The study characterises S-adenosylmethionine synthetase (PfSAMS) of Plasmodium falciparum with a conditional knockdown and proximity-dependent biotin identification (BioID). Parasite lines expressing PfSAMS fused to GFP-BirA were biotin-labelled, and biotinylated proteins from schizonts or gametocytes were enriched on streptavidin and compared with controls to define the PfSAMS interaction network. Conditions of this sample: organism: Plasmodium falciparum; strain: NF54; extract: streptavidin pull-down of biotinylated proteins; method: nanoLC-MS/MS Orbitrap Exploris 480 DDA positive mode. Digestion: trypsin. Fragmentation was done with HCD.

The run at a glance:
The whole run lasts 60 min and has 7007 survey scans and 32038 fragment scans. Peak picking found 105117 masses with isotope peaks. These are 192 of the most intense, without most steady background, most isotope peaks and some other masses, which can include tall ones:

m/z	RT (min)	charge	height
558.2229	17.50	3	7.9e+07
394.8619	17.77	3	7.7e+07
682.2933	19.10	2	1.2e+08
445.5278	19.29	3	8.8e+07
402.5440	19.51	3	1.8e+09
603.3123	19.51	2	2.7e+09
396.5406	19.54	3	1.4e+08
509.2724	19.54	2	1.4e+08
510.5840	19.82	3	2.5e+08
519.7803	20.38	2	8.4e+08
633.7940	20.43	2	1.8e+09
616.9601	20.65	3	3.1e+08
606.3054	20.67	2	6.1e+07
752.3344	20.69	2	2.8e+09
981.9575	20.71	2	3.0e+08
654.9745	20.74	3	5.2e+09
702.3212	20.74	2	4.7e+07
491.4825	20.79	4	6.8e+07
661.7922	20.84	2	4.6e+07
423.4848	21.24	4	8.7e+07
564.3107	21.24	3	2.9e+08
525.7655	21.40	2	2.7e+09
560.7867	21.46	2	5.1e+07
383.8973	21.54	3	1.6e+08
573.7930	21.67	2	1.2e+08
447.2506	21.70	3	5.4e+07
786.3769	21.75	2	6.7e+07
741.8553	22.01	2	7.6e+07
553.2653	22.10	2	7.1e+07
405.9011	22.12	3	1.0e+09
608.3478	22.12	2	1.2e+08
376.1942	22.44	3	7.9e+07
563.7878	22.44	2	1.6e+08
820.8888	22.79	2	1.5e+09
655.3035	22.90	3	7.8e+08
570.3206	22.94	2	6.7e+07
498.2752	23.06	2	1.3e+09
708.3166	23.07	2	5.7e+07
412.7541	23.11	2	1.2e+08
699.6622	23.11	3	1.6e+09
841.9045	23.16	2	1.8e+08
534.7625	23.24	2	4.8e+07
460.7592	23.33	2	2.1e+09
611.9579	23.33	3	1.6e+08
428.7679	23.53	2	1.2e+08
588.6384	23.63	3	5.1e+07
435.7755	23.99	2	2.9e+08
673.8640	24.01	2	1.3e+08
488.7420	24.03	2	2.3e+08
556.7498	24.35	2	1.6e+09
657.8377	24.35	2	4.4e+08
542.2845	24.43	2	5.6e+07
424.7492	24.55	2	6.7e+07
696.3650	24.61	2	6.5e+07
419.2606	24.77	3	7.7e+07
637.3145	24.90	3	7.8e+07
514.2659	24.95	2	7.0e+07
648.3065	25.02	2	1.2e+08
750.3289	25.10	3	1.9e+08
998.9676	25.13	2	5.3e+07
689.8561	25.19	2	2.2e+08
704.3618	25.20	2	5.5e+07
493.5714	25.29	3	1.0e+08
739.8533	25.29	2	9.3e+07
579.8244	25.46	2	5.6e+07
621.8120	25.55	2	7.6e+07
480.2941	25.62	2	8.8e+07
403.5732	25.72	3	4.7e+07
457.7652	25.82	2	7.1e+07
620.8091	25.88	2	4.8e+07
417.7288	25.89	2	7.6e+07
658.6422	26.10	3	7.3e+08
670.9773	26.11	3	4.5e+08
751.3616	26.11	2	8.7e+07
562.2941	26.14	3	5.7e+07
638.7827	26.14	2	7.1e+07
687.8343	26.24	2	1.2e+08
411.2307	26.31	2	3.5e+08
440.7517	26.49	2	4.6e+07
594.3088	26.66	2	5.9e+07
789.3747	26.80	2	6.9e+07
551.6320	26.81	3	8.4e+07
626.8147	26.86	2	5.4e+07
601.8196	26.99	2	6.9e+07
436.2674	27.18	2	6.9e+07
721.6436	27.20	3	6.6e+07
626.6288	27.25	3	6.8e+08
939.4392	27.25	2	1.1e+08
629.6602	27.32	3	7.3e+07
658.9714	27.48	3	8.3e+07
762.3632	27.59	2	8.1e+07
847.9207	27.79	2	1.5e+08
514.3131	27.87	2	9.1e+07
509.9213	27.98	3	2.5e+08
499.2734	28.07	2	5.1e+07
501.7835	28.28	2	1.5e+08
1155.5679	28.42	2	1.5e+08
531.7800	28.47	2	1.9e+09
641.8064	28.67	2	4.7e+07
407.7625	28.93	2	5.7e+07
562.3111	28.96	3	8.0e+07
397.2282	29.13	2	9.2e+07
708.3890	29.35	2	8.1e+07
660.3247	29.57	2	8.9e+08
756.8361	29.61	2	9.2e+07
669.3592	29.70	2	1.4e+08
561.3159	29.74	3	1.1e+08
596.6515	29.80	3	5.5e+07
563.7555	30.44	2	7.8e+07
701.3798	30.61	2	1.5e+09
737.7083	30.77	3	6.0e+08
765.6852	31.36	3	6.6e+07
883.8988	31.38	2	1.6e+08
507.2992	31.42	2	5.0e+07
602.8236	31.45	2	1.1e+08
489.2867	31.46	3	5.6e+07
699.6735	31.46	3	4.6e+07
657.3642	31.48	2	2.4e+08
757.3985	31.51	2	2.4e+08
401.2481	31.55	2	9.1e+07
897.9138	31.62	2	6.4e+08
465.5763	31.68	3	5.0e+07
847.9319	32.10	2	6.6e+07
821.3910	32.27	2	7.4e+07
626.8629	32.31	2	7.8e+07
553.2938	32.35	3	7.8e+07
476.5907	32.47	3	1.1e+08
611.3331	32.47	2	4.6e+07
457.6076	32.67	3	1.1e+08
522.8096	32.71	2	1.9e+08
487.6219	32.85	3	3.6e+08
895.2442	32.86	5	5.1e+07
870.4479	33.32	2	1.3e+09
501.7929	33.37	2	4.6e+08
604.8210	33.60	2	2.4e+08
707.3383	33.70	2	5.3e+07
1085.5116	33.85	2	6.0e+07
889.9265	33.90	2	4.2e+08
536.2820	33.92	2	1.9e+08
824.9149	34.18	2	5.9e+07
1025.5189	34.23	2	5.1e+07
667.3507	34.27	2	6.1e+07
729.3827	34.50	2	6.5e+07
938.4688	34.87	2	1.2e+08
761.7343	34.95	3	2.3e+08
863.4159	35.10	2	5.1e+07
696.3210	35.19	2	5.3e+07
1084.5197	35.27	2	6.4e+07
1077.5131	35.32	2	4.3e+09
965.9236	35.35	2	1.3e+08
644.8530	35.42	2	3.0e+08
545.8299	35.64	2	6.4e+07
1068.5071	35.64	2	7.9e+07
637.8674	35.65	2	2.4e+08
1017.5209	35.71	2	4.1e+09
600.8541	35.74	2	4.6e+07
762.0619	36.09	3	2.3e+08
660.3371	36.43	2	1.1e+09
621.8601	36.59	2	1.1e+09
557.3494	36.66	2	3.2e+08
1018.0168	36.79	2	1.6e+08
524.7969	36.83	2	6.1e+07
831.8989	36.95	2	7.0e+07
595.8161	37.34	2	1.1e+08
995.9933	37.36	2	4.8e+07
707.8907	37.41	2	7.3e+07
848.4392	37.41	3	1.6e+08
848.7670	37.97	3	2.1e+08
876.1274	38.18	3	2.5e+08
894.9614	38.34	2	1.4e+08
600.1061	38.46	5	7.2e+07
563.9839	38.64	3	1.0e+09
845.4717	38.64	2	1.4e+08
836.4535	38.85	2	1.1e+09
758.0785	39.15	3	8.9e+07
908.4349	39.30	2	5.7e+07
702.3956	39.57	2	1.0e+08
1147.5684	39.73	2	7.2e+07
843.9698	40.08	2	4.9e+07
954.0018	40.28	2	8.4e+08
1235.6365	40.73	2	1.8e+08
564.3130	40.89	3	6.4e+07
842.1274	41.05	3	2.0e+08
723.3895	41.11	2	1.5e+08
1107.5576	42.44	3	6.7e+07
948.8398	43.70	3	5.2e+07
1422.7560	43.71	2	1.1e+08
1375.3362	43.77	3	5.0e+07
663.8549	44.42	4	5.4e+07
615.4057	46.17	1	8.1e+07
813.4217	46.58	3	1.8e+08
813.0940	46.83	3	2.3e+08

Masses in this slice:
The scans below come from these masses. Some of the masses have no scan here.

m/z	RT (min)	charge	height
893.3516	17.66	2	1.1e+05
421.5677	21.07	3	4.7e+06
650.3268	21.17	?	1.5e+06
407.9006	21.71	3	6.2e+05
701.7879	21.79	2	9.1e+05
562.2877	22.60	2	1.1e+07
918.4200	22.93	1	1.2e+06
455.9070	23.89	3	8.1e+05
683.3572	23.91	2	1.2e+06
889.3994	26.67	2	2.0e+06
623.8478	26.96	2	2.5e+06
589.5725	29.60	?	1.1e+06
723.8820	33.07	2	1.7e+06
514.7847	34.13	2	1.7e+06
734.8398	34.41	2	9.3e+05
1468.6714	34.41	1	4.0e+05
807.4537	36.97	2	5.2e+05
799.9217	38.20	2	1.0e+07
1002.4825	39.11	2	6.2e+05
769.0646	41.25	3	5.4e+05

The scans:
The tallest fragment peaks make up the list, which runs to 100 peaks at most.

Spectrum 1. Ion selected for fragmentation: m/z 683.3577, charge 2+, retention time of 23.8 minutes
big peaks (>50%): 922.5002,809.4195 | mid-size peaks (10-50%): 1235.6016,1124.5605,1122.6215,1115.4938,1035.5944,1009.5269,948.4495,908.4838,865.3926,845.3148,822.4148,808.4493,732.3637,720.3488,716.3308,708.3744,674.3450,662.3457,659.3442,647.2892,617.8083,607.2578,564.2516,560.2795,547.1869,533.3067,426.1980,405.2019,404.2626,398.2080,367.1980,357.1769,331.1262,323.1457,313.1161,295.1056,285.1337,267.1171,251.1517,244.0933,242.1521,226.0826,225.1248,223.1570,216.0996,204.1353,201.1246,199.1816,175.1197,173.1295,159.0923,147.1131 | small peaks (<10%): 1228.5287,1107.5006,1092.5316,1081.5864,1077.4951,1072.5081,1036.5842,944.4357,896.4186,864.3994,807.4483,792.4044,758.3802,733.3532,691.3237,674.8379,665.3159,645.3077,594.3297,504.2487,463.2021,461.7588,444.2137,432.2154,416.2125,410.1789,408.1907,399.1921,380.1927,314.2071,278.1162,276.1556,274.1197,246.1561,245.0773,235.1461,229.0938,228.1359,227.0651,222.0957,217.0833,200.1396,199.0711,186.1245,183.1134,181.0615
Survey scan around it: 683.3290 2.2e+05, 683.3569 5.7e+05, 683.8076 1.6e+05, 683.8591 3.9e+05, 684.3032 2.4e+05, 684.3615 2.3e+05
Candidate: ENSLLFEETKR [0.99]
Annotation:
175.12 → y1
216.10 → a2
226.08 → b2-H2O
227.07 → b2-NH3
244.09 → b2
313.12 → b3-H2O
314.21 → internal-SLL
331.13 → b3
404.26 → y3
416.21 → a4
426.20 → b4-H2O
444.21 → b4
461.76 → y7++
533.31 → y4
662.35 → y5
674.35 → precursor-H2O++
674.84 → precursor-NH3++
809.42 → y6
922.50 → y7
944.44 → b8-H2O
1035.59 → y8
1122.62 → y9

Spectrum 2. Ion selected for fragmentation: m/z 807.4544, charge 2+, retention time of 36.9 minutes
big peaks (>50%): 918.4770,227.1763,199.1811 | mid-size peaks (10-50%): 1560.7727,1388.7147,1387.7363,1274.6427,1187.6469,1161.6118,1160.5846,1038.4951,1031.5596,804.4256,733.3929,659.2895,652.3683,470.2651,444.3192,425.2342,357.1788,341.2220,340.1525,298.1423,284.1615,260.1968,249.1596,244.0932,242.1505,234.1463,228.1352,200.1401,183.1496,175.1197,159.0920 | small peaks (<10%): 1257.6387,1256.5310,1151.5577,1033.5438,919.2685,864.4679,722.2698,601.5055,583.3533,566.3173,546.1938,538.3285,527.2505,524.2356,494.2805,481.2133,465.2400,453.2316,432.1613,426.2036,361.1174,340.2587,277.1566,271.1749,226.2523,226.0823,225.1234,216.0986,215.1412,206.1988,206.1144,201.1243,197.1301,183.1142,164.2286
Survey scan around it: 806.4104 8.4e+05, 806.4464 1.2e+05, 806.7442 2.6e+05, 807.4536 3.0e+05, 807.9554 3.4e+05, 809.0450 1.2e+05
Candidate: LLLNEINAC(+57.02)EAILK [0.99]
Annotation:
199.18 → a2
200.14 → internal-LN-CO
216.10 → internal-NE-CO
226.08 → internal-NE-H2O
227.18 → b2
228.14 → internal-LN
244.09 → internal-NE
260.20 → y2
340.26 → b3
341.22 → internal-LLN
357.18 → internal-LNE
361.12 → internal-AC(+57.02)E
444.32 → y4
470.27 → internal-LLNE
566.32 → b5-NH3
583.35 → b5
733.39 → y6
804.43 → y7
864.47 → b8-NH3
918.48 → y8
1031.56 → y9
1160.58 → y10
1257.64 → y11-NH3
1274.64 → y11
1387.74 → y12

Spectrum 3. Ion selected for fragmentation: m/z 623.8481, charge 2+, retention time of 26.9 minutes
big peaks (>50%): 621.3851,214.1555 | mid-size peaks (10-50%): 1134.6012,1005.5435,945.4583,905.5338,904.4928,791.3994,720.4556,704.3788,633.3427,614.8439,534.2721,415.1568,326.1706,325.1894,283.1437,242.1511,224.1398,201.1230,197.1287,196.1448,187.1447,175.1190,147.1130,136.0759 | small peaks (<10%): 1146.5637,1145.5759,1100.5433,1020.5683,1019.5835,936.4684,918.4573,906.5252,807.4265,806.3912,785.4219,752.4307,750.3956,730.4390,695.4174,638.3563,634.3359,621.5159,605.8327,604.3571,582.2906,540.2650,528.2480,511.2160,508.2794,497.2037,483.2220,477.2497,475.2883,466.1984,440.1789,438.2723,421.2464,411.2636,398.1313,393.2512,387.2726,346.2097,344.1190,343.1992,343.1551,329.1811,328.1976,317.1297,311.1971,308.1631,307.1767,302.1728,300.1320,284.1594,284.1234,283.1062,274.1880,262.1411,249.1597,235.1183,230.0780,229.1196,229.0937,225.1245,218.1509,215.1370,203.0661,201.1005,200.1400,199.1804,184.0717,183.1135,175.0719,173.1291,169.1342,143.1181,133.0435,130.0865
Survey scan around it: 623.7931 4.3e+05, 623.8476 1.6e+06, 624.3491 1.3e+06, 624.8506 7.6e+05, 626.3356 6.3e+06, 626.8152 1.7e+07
Candidate: QITISAVGMQAK [0.99]
Annotation:
130.09 → y1-NH3
147.11 → y1
200.14 → y2-H2O
201.12 → y2-NH3
214.16 → a2
218.15 → y2
224.14 → b2-H2O
225.12 → b2-NH3
242.15 → b2
284.16 → internal-TIS-H2O
302.17 → internal-TIS
317.13 → internal-GMQ
325.19 → b3-H2O
326.17 → b3-NH3
328.20 → y3-H2O
329.18 → y3-NH3
343.20 → b3
346.21 → y3
438.27 → b4-H2O
477.25 → y4
534.27 → y5
614.84 → precursor-H2O++
633.34 → y6
695.42 → b7-H2O
704.38 → y7
752.43 → b8-H2O
904.49 → y9
1005.54 → y10

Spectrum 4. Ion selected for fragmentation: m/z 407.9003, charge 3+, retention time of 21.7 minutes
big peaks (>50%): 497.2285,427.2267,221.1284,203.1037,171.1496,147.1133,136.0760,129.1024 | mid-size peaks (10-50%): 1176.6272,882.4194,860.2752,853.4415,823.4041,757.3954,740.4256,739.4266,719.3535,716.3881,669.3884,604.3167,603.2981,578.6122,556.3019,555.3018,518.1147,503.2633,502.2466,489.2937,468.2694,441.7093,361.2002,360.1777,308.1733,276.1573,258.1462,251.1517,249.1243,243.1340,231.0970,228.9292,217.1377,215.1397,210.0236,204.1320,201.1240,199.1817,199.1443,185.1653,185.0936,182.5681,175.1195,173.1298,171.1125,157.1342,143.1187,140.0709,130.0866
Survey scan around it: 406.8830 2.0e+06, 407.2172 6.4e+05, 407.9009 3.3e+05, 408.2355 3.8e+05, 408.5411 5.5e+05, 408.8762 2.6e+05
Candidate: no peptide assigned

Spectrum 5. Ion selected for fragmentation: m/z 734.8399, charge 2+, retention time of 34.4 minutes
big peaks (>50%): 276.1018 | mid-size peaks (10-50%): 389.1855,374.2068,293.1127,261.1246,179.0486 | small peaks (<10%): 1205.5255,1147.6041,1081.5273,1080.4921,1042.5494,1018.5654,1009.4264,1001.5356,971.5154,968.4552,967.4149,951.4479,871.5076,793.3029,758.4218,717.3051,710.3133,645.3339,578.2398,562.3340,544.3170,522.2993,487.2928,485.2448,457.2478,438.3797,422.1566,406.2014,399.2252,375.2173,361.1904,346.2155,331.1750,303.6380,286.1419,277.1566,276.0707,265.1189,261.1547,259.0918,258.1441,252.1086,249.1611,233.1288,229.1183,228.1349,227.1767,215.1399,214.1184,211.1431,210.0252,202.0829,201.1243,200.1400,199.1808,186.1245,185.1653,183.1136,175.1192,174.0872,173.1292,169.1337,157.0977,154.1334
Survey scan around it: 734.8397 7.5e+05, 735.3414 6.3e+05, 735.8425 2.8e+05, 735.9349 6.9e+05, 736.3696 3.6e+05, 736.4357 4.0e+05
Candidate: GVEYEEPYILPC(+57.02) [0.99]
Annotation:
157.10 → b2
179.05 → y1
199.18 → internal-IL-CO
201.12 → internal-VE-CO
211.14 → internal-LP
227.18 → internal-IL
229.12 → internal-VE
233.13 → internal-PY-CO
249.16 → internal-YI-CO
258.14 → a3
259.09 → internal-EE
261.12 → internal-PY
265.12 → internal-EY-CO
276.10 → y2
277.16 → internal-YI
286.14 → b3
293.11 → internal-EY
374.21 → internal-PYI
389.19 → y3
422.16 → internal-EYE
487.29 → internal-PYIL
578.24 → b5
967.41 → b8
1080.49 → b9

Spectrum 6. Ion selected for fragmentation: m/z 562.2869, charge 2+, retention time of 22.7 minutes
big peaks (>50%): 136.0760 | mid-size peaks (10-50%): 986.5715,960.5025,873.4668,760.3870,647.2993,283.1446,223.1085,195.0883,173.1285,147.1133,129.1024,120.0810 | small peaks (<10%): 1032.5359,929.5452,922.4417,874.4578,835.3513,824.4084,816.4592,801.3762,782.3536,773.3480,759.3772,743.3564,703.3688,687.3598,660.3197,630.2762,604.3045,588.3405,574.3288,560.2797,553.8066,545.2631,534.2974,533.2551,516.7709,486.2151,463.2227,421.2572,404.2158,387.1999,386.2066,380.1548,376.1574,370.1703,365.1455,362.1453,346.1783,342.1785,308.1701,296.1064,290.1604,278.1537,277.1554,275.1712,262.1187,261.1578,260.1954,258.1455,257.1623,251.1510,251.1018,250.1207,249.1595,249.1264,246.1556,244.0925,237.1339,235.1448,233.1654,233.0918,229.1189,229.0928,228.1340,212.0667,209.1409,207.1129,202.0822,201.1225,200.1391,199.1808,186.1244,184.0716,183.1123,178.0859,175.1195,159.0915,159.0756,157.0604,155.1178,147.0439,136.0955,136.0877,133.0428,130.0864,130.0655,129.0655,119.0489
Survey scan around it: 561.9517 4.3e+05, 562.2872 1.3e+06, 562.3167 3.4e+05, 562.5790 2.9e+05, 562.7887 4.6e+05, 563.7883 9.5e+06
Candidate: YSLLNEEQK [0.99]
Annotation:
129.10 → y1-H2O
130.09 → y1-NH3
136.08 → immonium Y
147.11 → y1
173.13 → internal-SL-CO
183.11 → internal-SL-H2O
200.14 → internal-LN-CO
201.12 → internal-SL
223.11 → a2
228.13 → internal-LN
233.09 → b2-H2O
244.09 → internal-NE
251.10 → b2
257.16 → y2-H2O
258.15 → y2-NH3
275.17 → y2
346.18 → b3-H2O
386.21 → y3-H2O
404.22 → y3
533.26 → y4
630.28 → y5-NH3
647.30 → y5
743.36 → y6-NH3
760.39 → y6
873.47 → y7
960.50 → y8

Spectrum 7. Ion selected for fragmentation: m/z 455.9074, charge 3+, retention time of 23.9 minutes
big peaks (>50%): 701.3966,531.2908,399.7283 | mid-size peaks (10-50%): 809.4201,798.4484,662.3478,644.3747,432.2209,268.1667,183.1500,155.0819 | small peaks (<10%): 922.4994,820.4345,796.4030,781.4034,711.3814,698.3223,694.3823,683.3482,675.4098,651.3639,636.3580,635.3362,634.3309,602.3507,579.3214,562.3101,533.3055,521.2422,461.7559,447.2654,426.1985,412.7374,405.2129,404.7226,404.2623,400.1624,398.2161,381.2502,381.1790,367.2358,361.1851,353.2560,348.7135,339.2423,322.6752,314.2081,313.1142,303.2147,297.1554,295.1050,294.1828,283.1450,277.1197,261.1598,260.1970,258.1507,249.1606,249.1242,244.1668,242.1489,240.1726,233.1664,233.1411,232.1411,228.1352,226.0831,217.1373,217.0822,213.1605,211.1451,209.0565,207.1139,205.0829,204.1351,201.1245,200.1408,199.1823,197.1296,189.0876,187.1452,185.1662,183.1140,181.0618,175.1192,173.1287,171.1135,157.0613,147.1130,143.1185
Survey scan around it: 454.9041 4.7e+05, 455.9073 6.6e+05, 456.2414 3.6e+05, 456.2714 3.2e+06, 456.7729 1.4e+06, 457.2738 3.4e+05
The same neutral mass as scan 1, at another charge and at about the same time. Recurring here: scan 1's y1, y3, y4, y5, y6, y7 and y7++.
Candidate: ENSLLFEETKR [0.90]
Annotation:
175.12 → y1
226.08 → b2-H2O
258.15 → y4-H2O++
303.21 → y2
313.11 → b3-H2O
322.68 → y5-H2O++
404.26 → y3
405.21 → y6++
426.20 → b4-H2O
461.76 → y7++
533.31 → y4
662.35 → y5
809.42 → y6
922.50 → y7
Likely also present: LPGIVAEGR, charge 2, m/z 456.27; its peaks: b2 211.15, y2 232.14, b3 268.17, y3 361.19, b4 381.25, y4 432.22, y5 531.29, y6 644.37, y7 701.40, y8 798.45

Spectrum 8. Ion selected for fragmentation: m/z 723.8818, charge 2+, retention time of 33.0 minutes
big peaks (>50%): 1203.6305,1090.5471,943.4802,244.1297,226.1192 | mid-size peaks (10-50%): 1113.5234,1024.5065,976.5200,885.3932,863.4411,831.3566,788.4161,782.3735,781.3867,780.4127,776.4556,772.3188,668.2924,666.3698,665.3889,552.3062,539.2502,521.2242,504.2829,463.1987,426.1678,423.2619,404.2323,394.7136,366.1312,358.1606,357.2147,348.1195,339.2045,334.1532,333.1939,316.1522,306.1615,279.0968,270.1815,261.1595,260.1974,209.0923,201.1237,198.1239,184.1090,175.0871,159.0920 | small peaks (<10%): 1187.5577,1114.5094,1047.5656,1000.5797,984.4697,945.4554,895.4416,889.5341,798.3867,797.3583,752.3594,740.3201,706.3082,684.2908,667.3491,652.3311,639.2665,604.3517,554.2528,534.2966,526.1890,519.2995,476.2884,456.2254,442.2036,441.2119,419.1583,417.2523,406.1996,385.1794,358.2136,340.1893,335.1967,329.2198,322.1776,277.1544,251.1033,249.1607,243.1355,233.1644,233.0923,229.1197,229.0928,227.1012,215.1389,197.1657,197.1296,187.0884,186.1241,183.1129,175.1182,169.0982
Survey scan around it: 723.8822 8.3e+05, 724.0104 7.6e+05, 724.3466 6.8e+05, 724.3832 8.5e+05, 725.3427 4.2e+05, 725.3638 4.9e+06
Candidate: DKLFYDIEYIK [0.99]
Annotation:
201.12 → internal-DI-CO
215.14 → internal-IE-CO
226.12 → b2-H2O
227.10 → b2-NH3
229.12 → internal-DI
233.16 → internal-LF-CO
243.14 → internal-IE
244.13 → b2
249.16 → internal-YI-CO
251.10 → internal-YD-CO
260.20 → y2
261.16 → internal-LF
277.15 → internal-YI
279.10 → internal-YD
329.22 → a3
333.19 → y5++
339.20 → b3-H2O
340.19 → b3-NH3
357.21 → b3
358.16 → internal-DIE
406.20 → internal-IEY
423.26 → y3
426.17 → internal-FYD
476.29 → a4
504.28 → b4
521.22 → internal-YDIE
534.30 → y4-H2O
539.25 → internal-LFYD
552.31 → y4
665.39 → y5
666.37 → y10++
667.35 → b5
780.41 → y6
782.37 → b6
943.48 → y7
1024.51 → b8
1090.55 → y8
1187.56 → b9
1203.63 → y9

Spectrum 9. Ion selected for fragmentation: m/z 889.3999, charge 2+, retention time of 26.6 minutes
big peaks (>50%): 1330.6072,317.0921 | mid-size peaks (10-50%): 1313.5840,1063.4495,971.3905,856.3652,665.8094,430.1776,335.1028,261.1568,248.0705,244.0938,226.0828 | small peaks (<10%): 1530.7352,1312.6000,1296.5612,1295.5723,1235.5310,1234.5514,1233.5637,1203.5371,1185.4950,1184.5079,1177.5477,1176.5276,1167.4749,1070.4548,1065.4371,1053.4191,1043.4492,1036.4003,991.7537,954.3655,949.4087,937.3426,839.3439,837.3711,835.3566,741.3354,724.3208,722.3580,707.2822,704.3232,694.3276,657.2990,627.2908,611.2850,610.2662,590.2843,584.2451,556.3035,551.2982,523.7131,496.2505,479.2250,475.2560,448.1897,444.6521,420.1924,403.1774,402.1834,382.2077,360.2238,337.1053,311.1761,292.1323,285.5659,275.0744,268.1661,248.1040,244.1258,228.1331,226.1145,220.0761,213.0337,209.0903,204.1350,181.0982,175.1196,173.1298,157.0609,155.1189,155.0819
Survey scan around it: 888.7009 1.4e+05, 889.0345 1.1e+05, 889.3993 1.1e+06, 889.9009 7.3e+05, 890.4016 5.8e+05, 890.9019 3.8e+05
Candidate: SC(+57.02)SIPGLNNMNDDVNK [0.99]
Annotation:
155.08 → internal-PG
220.08 → a2
228.13 → internal-LN
244.13 → y2-NH3
248.07 → b2
261.16 → y2
268.17 → internal-IPG
317.09 → b3-H2O
335.10 → b3
360.22 → y3
382.21 → internal-PGLN
420.19 → a4
430.18 → b4-H2O
448.19 → b4
475.26 → y4
496.25 → internal-PGLNN
523.71 → y9-NH3++
584.25 → b6-H2O
590.28 → y5
627.29 → internal-PGLNNM
657.30 → y12-NH3++
665.81 → y12++
704.32 → y6
722.36 → y13++
835.36 → y7
837.37 → y15-NH3++
949.41 → y8
1063.45 → y9
1176.53 → y10
1233.56 → y11
1312.60 → y12-H2O
1313.58 → y12-NH3
1330.61 → y12
1530.74 → y14

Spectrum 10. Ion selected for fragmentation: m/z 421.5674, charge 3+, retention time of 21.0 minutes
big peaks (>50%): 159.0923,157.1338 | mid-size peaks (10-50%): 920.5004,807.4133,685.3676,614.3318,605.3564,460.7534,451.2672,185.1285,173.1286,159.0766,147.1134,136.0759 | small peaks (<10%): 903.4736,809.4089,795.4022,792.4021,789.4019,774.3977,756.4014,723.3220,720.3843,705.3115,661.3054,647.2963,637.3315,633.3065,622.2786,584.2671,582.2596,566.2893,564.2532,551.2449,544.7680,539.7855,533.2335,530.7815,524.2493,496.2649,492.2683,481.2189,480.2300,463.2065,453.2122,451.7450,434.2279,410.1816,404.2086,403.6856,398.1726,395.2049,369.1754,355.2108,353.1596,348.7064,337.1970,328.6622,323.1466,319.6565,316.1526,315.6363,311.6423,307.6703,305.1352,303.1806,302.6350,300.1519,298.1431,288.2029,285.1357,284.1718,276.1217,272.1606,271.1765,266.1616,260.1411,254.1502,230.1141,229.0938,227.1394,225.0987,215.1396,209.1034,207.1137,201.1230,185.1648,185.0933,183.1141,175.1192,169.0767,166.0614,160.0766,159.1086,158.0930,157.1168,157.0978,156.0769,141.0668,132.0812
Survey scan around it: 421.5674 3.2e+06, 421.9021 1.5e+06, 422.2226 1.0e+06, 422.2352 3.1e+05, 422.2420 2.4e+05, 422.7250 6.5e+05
Candidate: QITISAVGM(+15.99)QAK [0.50]; else other [0.50]
Annotation:
147.11 → y1
201.12 → y2-NH3
395.20 → y8-H2O++
404.21 → y8++
451.75 → y9-H2O++
460.75 → y9++
720.38 → y7
789.40 → y8-H2O
807.41 → y8
903.47 → y9-NH3
920.50 → y9

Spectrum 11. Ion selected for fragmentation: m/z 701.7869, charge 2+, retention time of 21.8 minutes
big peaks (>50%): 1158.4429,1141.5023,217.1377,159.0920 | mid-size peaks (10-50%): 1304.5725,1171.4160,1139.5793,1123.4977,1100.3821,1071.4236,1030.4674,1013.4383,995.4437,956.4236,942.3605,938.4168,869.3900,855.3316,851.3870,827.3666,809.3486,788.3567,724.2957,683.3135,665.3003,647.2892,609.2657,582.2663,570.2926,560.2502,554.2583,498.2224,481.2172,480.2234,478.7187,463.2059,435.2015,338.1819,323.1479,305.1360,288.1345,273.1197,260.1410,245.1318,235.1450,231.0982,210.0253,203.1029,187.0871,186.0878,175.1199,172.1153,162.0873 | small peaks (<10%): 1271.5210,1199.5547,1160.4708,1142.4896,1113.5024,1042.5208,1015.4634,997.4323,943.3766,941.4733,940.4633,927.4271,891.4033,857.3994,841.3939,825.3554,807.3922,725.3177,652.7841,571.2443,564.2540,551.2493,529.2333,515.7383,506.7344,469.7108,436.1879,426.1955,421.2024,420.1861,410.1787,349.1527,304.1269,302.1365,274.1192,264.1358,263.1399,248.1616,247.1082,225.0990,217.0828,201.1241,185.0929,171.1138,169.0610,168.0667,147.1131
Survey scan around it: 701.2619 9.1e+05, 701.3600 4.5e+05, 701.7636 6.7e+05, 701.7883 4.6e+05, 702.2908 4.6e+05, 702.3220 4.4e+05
Candidate: MLSESMDESSMR [0.99]
Annotation:
175.12 → y1
217.14 → a2
245.13 → b2
480.22 → y4
609.27 → y5
724.30 → y6
855.33 → y7
942.36 → y8
1071.42 → y9
1158.44 → y10
1271.52 → y11

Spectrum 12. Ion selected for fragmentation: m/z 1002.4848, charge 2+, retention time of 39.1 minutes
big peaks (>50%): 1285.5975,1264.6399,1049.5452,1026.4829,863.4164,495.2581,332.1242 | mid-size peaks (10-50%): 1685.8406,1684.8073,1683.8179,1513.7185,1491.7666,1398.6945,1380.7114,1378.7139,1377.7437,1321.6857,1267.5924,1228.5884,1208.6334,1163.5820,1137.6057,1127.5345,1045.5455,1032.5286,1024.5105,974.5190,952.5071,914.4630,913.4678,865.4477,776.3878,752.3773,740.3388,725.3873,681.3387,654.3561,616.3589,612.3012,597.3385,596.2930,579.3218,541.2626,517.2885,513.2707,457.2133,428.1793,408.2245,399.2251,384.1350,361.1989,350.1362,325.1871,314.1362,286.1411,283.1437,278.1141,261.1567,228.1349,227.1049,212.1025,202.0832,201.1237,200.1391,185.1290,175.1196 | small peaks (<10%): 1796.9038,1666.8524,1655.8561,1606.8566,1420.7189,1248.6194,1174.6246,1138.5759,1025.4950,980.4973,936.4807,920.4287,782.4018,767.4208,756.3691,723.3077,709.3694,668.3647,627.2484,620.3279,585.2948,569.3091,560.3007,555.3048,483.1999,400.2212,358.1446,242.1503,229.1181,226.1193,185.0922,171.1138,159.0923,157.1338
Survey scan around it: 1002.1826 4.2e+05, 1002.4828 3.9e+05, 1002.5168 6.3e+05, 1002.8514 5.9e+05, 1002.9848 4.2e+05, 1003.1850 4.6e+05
Candidate: DSFYNLTNPSIAWSFNK [0.99]
Annotation:
159.09 → immonium W
261.16 → y2
332.12 → b3-H2O
350.14 → b3
408.22 → y3
495.26 → y4
627.25 → b5
681.34 → y5
723.31 → b6-NH3
752.38 → y6
1032.53 → y9-NH3
1049.55 → y9
1163.58 → y10
1264.64 → y11
1491.77 → y13
Likely also present: GSKPNLPESNIAIGIDLGTTYSC(+57.02)VGVWR, charge 3, m/z 1002.18; its peaks: y1 175.12, y2 361.20, y4 517.29, b6 597.34, y5 616.36, y6 776.39, b10 1024.51, y8 1026.48, y9 1127.53, b12 1208.63, y10 1228.59, y11 1285.60, y12 1398.69, y13 1513.72, b16 1606.86, y15 1683.82, y16 1796.90

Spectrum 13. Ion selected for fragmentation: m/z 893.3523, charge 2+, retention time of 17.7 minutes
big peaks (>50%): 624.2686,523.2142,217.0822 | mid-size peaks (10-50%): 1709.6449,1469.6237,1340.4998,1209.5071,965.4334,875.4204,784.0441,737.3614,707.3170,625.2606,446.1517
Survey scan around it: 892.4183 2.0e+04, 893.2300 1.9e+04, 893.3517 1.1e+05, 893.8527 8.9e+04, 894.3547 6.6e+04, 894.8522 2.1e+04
Candidate: SENDMDENNITSC(+57.02)EK [0.99]
Annotation:
217.08 → b2
446.15 → b4
523.21 → y4
624.27 → y5
737.36 → y6
965.43 → y8
1209.51 → y10

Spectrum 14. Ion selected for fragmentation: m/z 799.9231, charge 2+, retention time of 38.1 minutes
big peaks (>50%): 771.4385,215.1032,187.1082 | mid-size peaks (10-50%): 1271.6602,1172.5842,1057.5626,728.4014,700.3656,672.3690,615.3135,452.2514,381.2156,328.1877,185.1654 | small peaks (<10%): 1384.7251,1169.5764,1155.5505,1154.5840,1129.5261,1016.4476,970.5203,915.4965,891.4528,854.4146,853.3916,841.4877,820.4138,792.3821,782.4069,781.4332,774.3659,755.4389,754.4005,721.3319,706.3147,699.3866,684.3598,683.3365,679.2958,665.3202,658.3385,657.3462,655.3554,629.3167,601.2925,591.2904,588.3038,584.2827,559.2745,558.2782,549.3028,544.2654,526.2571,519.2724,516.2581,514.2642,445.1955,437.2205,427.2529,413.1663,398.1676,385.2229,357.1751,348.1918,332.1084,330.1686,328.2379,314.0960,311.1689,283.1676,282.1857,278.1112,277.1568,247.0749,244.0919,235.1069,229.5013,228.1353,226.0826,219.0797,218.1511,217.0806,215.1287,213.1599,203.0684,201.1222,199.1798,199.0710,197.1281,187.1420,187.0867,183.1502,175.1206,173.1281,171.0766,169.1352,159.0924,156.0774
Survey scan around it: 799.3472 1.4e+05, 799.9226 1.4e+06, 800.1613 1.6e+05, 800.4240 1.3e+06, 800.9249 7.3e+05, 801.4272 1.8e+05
Candidate: DVLVDSELLYAYAK [0.99]
Annotation:
185.17 → internal-VL-CO
187.11 → a2
199.07 → internal-SE-H2O
201.12 → y2-NH3
203.07 → internal-DS
213.16 → internal-VL
215.10 → b2
217.08 → internal-SE
218.15 → y2
235.11 → internal-YA
277.16 → internal-LY
328.19 → b3
330.17 → internal-SEL
332.11 → internal-DSE
348.19 → internal-LYA
381.22 → y3
427.25 → b4
445.20 → internal-DSEL
452.25 → y4
615.31 → y5
629.32 → b6
684.36 → y12-NH3++
728.40 → y6
841.49 → y7
970.52 → y8
1057.56 → y9
1154.58 → y10-H2O
1155.55 → y10-NH3
1172.58 → y10
1271.66 → y11
1384.73 → y12

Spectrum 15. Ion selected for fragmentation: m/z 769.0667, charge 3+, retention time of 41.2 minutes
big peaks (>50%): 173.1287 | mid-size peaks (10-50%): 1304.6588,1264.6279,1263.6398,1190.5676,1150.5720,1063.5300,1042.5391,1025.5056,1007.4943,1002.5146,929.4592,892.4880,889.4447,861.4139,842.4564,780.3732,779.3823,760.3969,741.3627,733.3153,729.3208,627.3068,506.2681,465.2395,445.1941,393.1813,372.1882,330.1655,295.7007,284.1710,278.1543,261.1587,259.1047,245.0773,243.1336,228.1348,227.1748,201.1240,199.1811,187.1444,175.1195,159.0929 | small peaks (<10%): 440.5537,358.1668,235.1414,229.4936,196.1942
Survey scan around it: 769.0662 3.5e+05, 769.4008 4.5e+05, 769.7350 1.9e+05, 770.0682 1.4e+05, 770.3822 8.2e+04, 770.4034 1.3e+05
Candidate: SIDELKNELLSGNIC(+57.02)LLDMK [0.99]
Annotation:
173.13 → a2
199.18 → internal-LL-CO
201.12 → b2
227.17 → internal-LL
228.13 → internal-NI
243.13 → internal-EL
245.08 → internal-DE
259.10 → internal-SGN
278.15 → y2
372.19 → internal-KNE
393.18 → y3
445.19 → b4
506.27 → y4
779.38 → y6
929.46 → b8
1042.54 → b9
1063.53 → y9
1150.57 → y10
1263.64 → y11

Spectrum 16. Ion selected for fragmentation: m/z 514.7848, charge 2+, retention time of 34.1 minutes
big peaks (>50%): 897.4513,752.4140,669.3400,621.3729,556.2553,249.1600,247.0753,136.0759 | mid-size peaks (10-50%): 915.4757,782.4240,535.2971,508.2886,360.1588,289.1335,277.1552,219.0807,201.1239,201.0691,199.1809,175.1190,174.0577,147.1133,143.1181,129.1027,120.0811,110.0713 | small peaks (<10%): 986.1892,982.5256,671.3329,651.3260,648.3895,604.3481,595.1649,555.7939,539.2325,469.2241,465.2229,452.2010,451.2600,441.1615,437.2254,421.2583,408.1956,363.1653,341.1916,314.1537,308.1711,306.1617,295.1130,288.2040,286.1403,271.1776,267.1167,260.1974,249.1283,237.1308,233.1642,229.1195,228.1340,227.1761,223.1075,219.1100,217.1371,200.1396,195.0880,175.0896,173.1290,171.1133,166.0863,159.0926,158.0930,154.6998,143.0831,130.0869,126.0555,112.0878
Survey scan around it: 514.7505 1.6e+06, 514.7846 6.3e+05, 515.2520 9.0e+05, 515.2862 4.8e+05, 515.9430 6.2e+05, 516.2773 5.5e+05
Candidate: LYMLGYIR [0.99]
Annotation:
112.09 → immonium R-NH3
136.08 → immonium Y
158.09 → y1-NH3
175.12 → y1
249.16 → a2
271.18 → y2-NH3
277.16 → b2
288.20 → y2
408.20 → b3
508.29 → y4
604.35 → y5-NH3
621.37 → y5
752.41 → y6
915.48 → y7
Likely also present: MDILSYMR, charge 2, m/z 514.75; its peaks: b2 247.08, y2 306.16, b3 360.16, y3 469.22, y4 556.26, y5 669.34, y6 782.42, y7 897.45

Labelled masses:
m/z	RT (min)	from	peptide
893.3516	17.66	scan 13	SENDMDENNITSC(+57.02)EK
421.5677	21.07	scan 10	QITISAVGM(+15.99)QAK (only a guess)
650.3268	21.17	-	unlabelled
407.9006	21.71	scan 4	unlabelled
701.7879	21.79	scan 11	MLSESMDESSMR
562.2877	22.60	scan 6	YSLLNEEQK
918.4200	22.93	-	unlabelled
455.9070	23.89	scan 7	ENSLLFEETKR
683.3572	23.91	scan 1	ENSLLFEETKR
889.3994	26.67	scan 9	SC(+57.02)SIPGLNNMNDDVNK
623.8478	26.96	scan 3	QITISAVGMQAK
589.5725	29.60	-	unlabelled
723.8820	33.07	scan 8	DKLFYDIEYIK
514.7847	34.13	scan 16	LYMLGYIR
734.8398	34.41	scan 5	GVEYEEPYILPC(+57.02)
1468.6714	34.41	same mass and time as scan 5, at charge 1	GVEYEEPYILPC(+57.02)
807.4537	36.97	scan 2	LLLNEINAC(+57.02)EAILK
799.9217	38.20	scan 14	DVLVDSELLYAYAK
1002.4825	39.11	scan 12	DSFYNLTNPSIAWSFNK
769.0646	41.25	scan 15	SIDELKNELLSGNIC(+57.02)LLDMK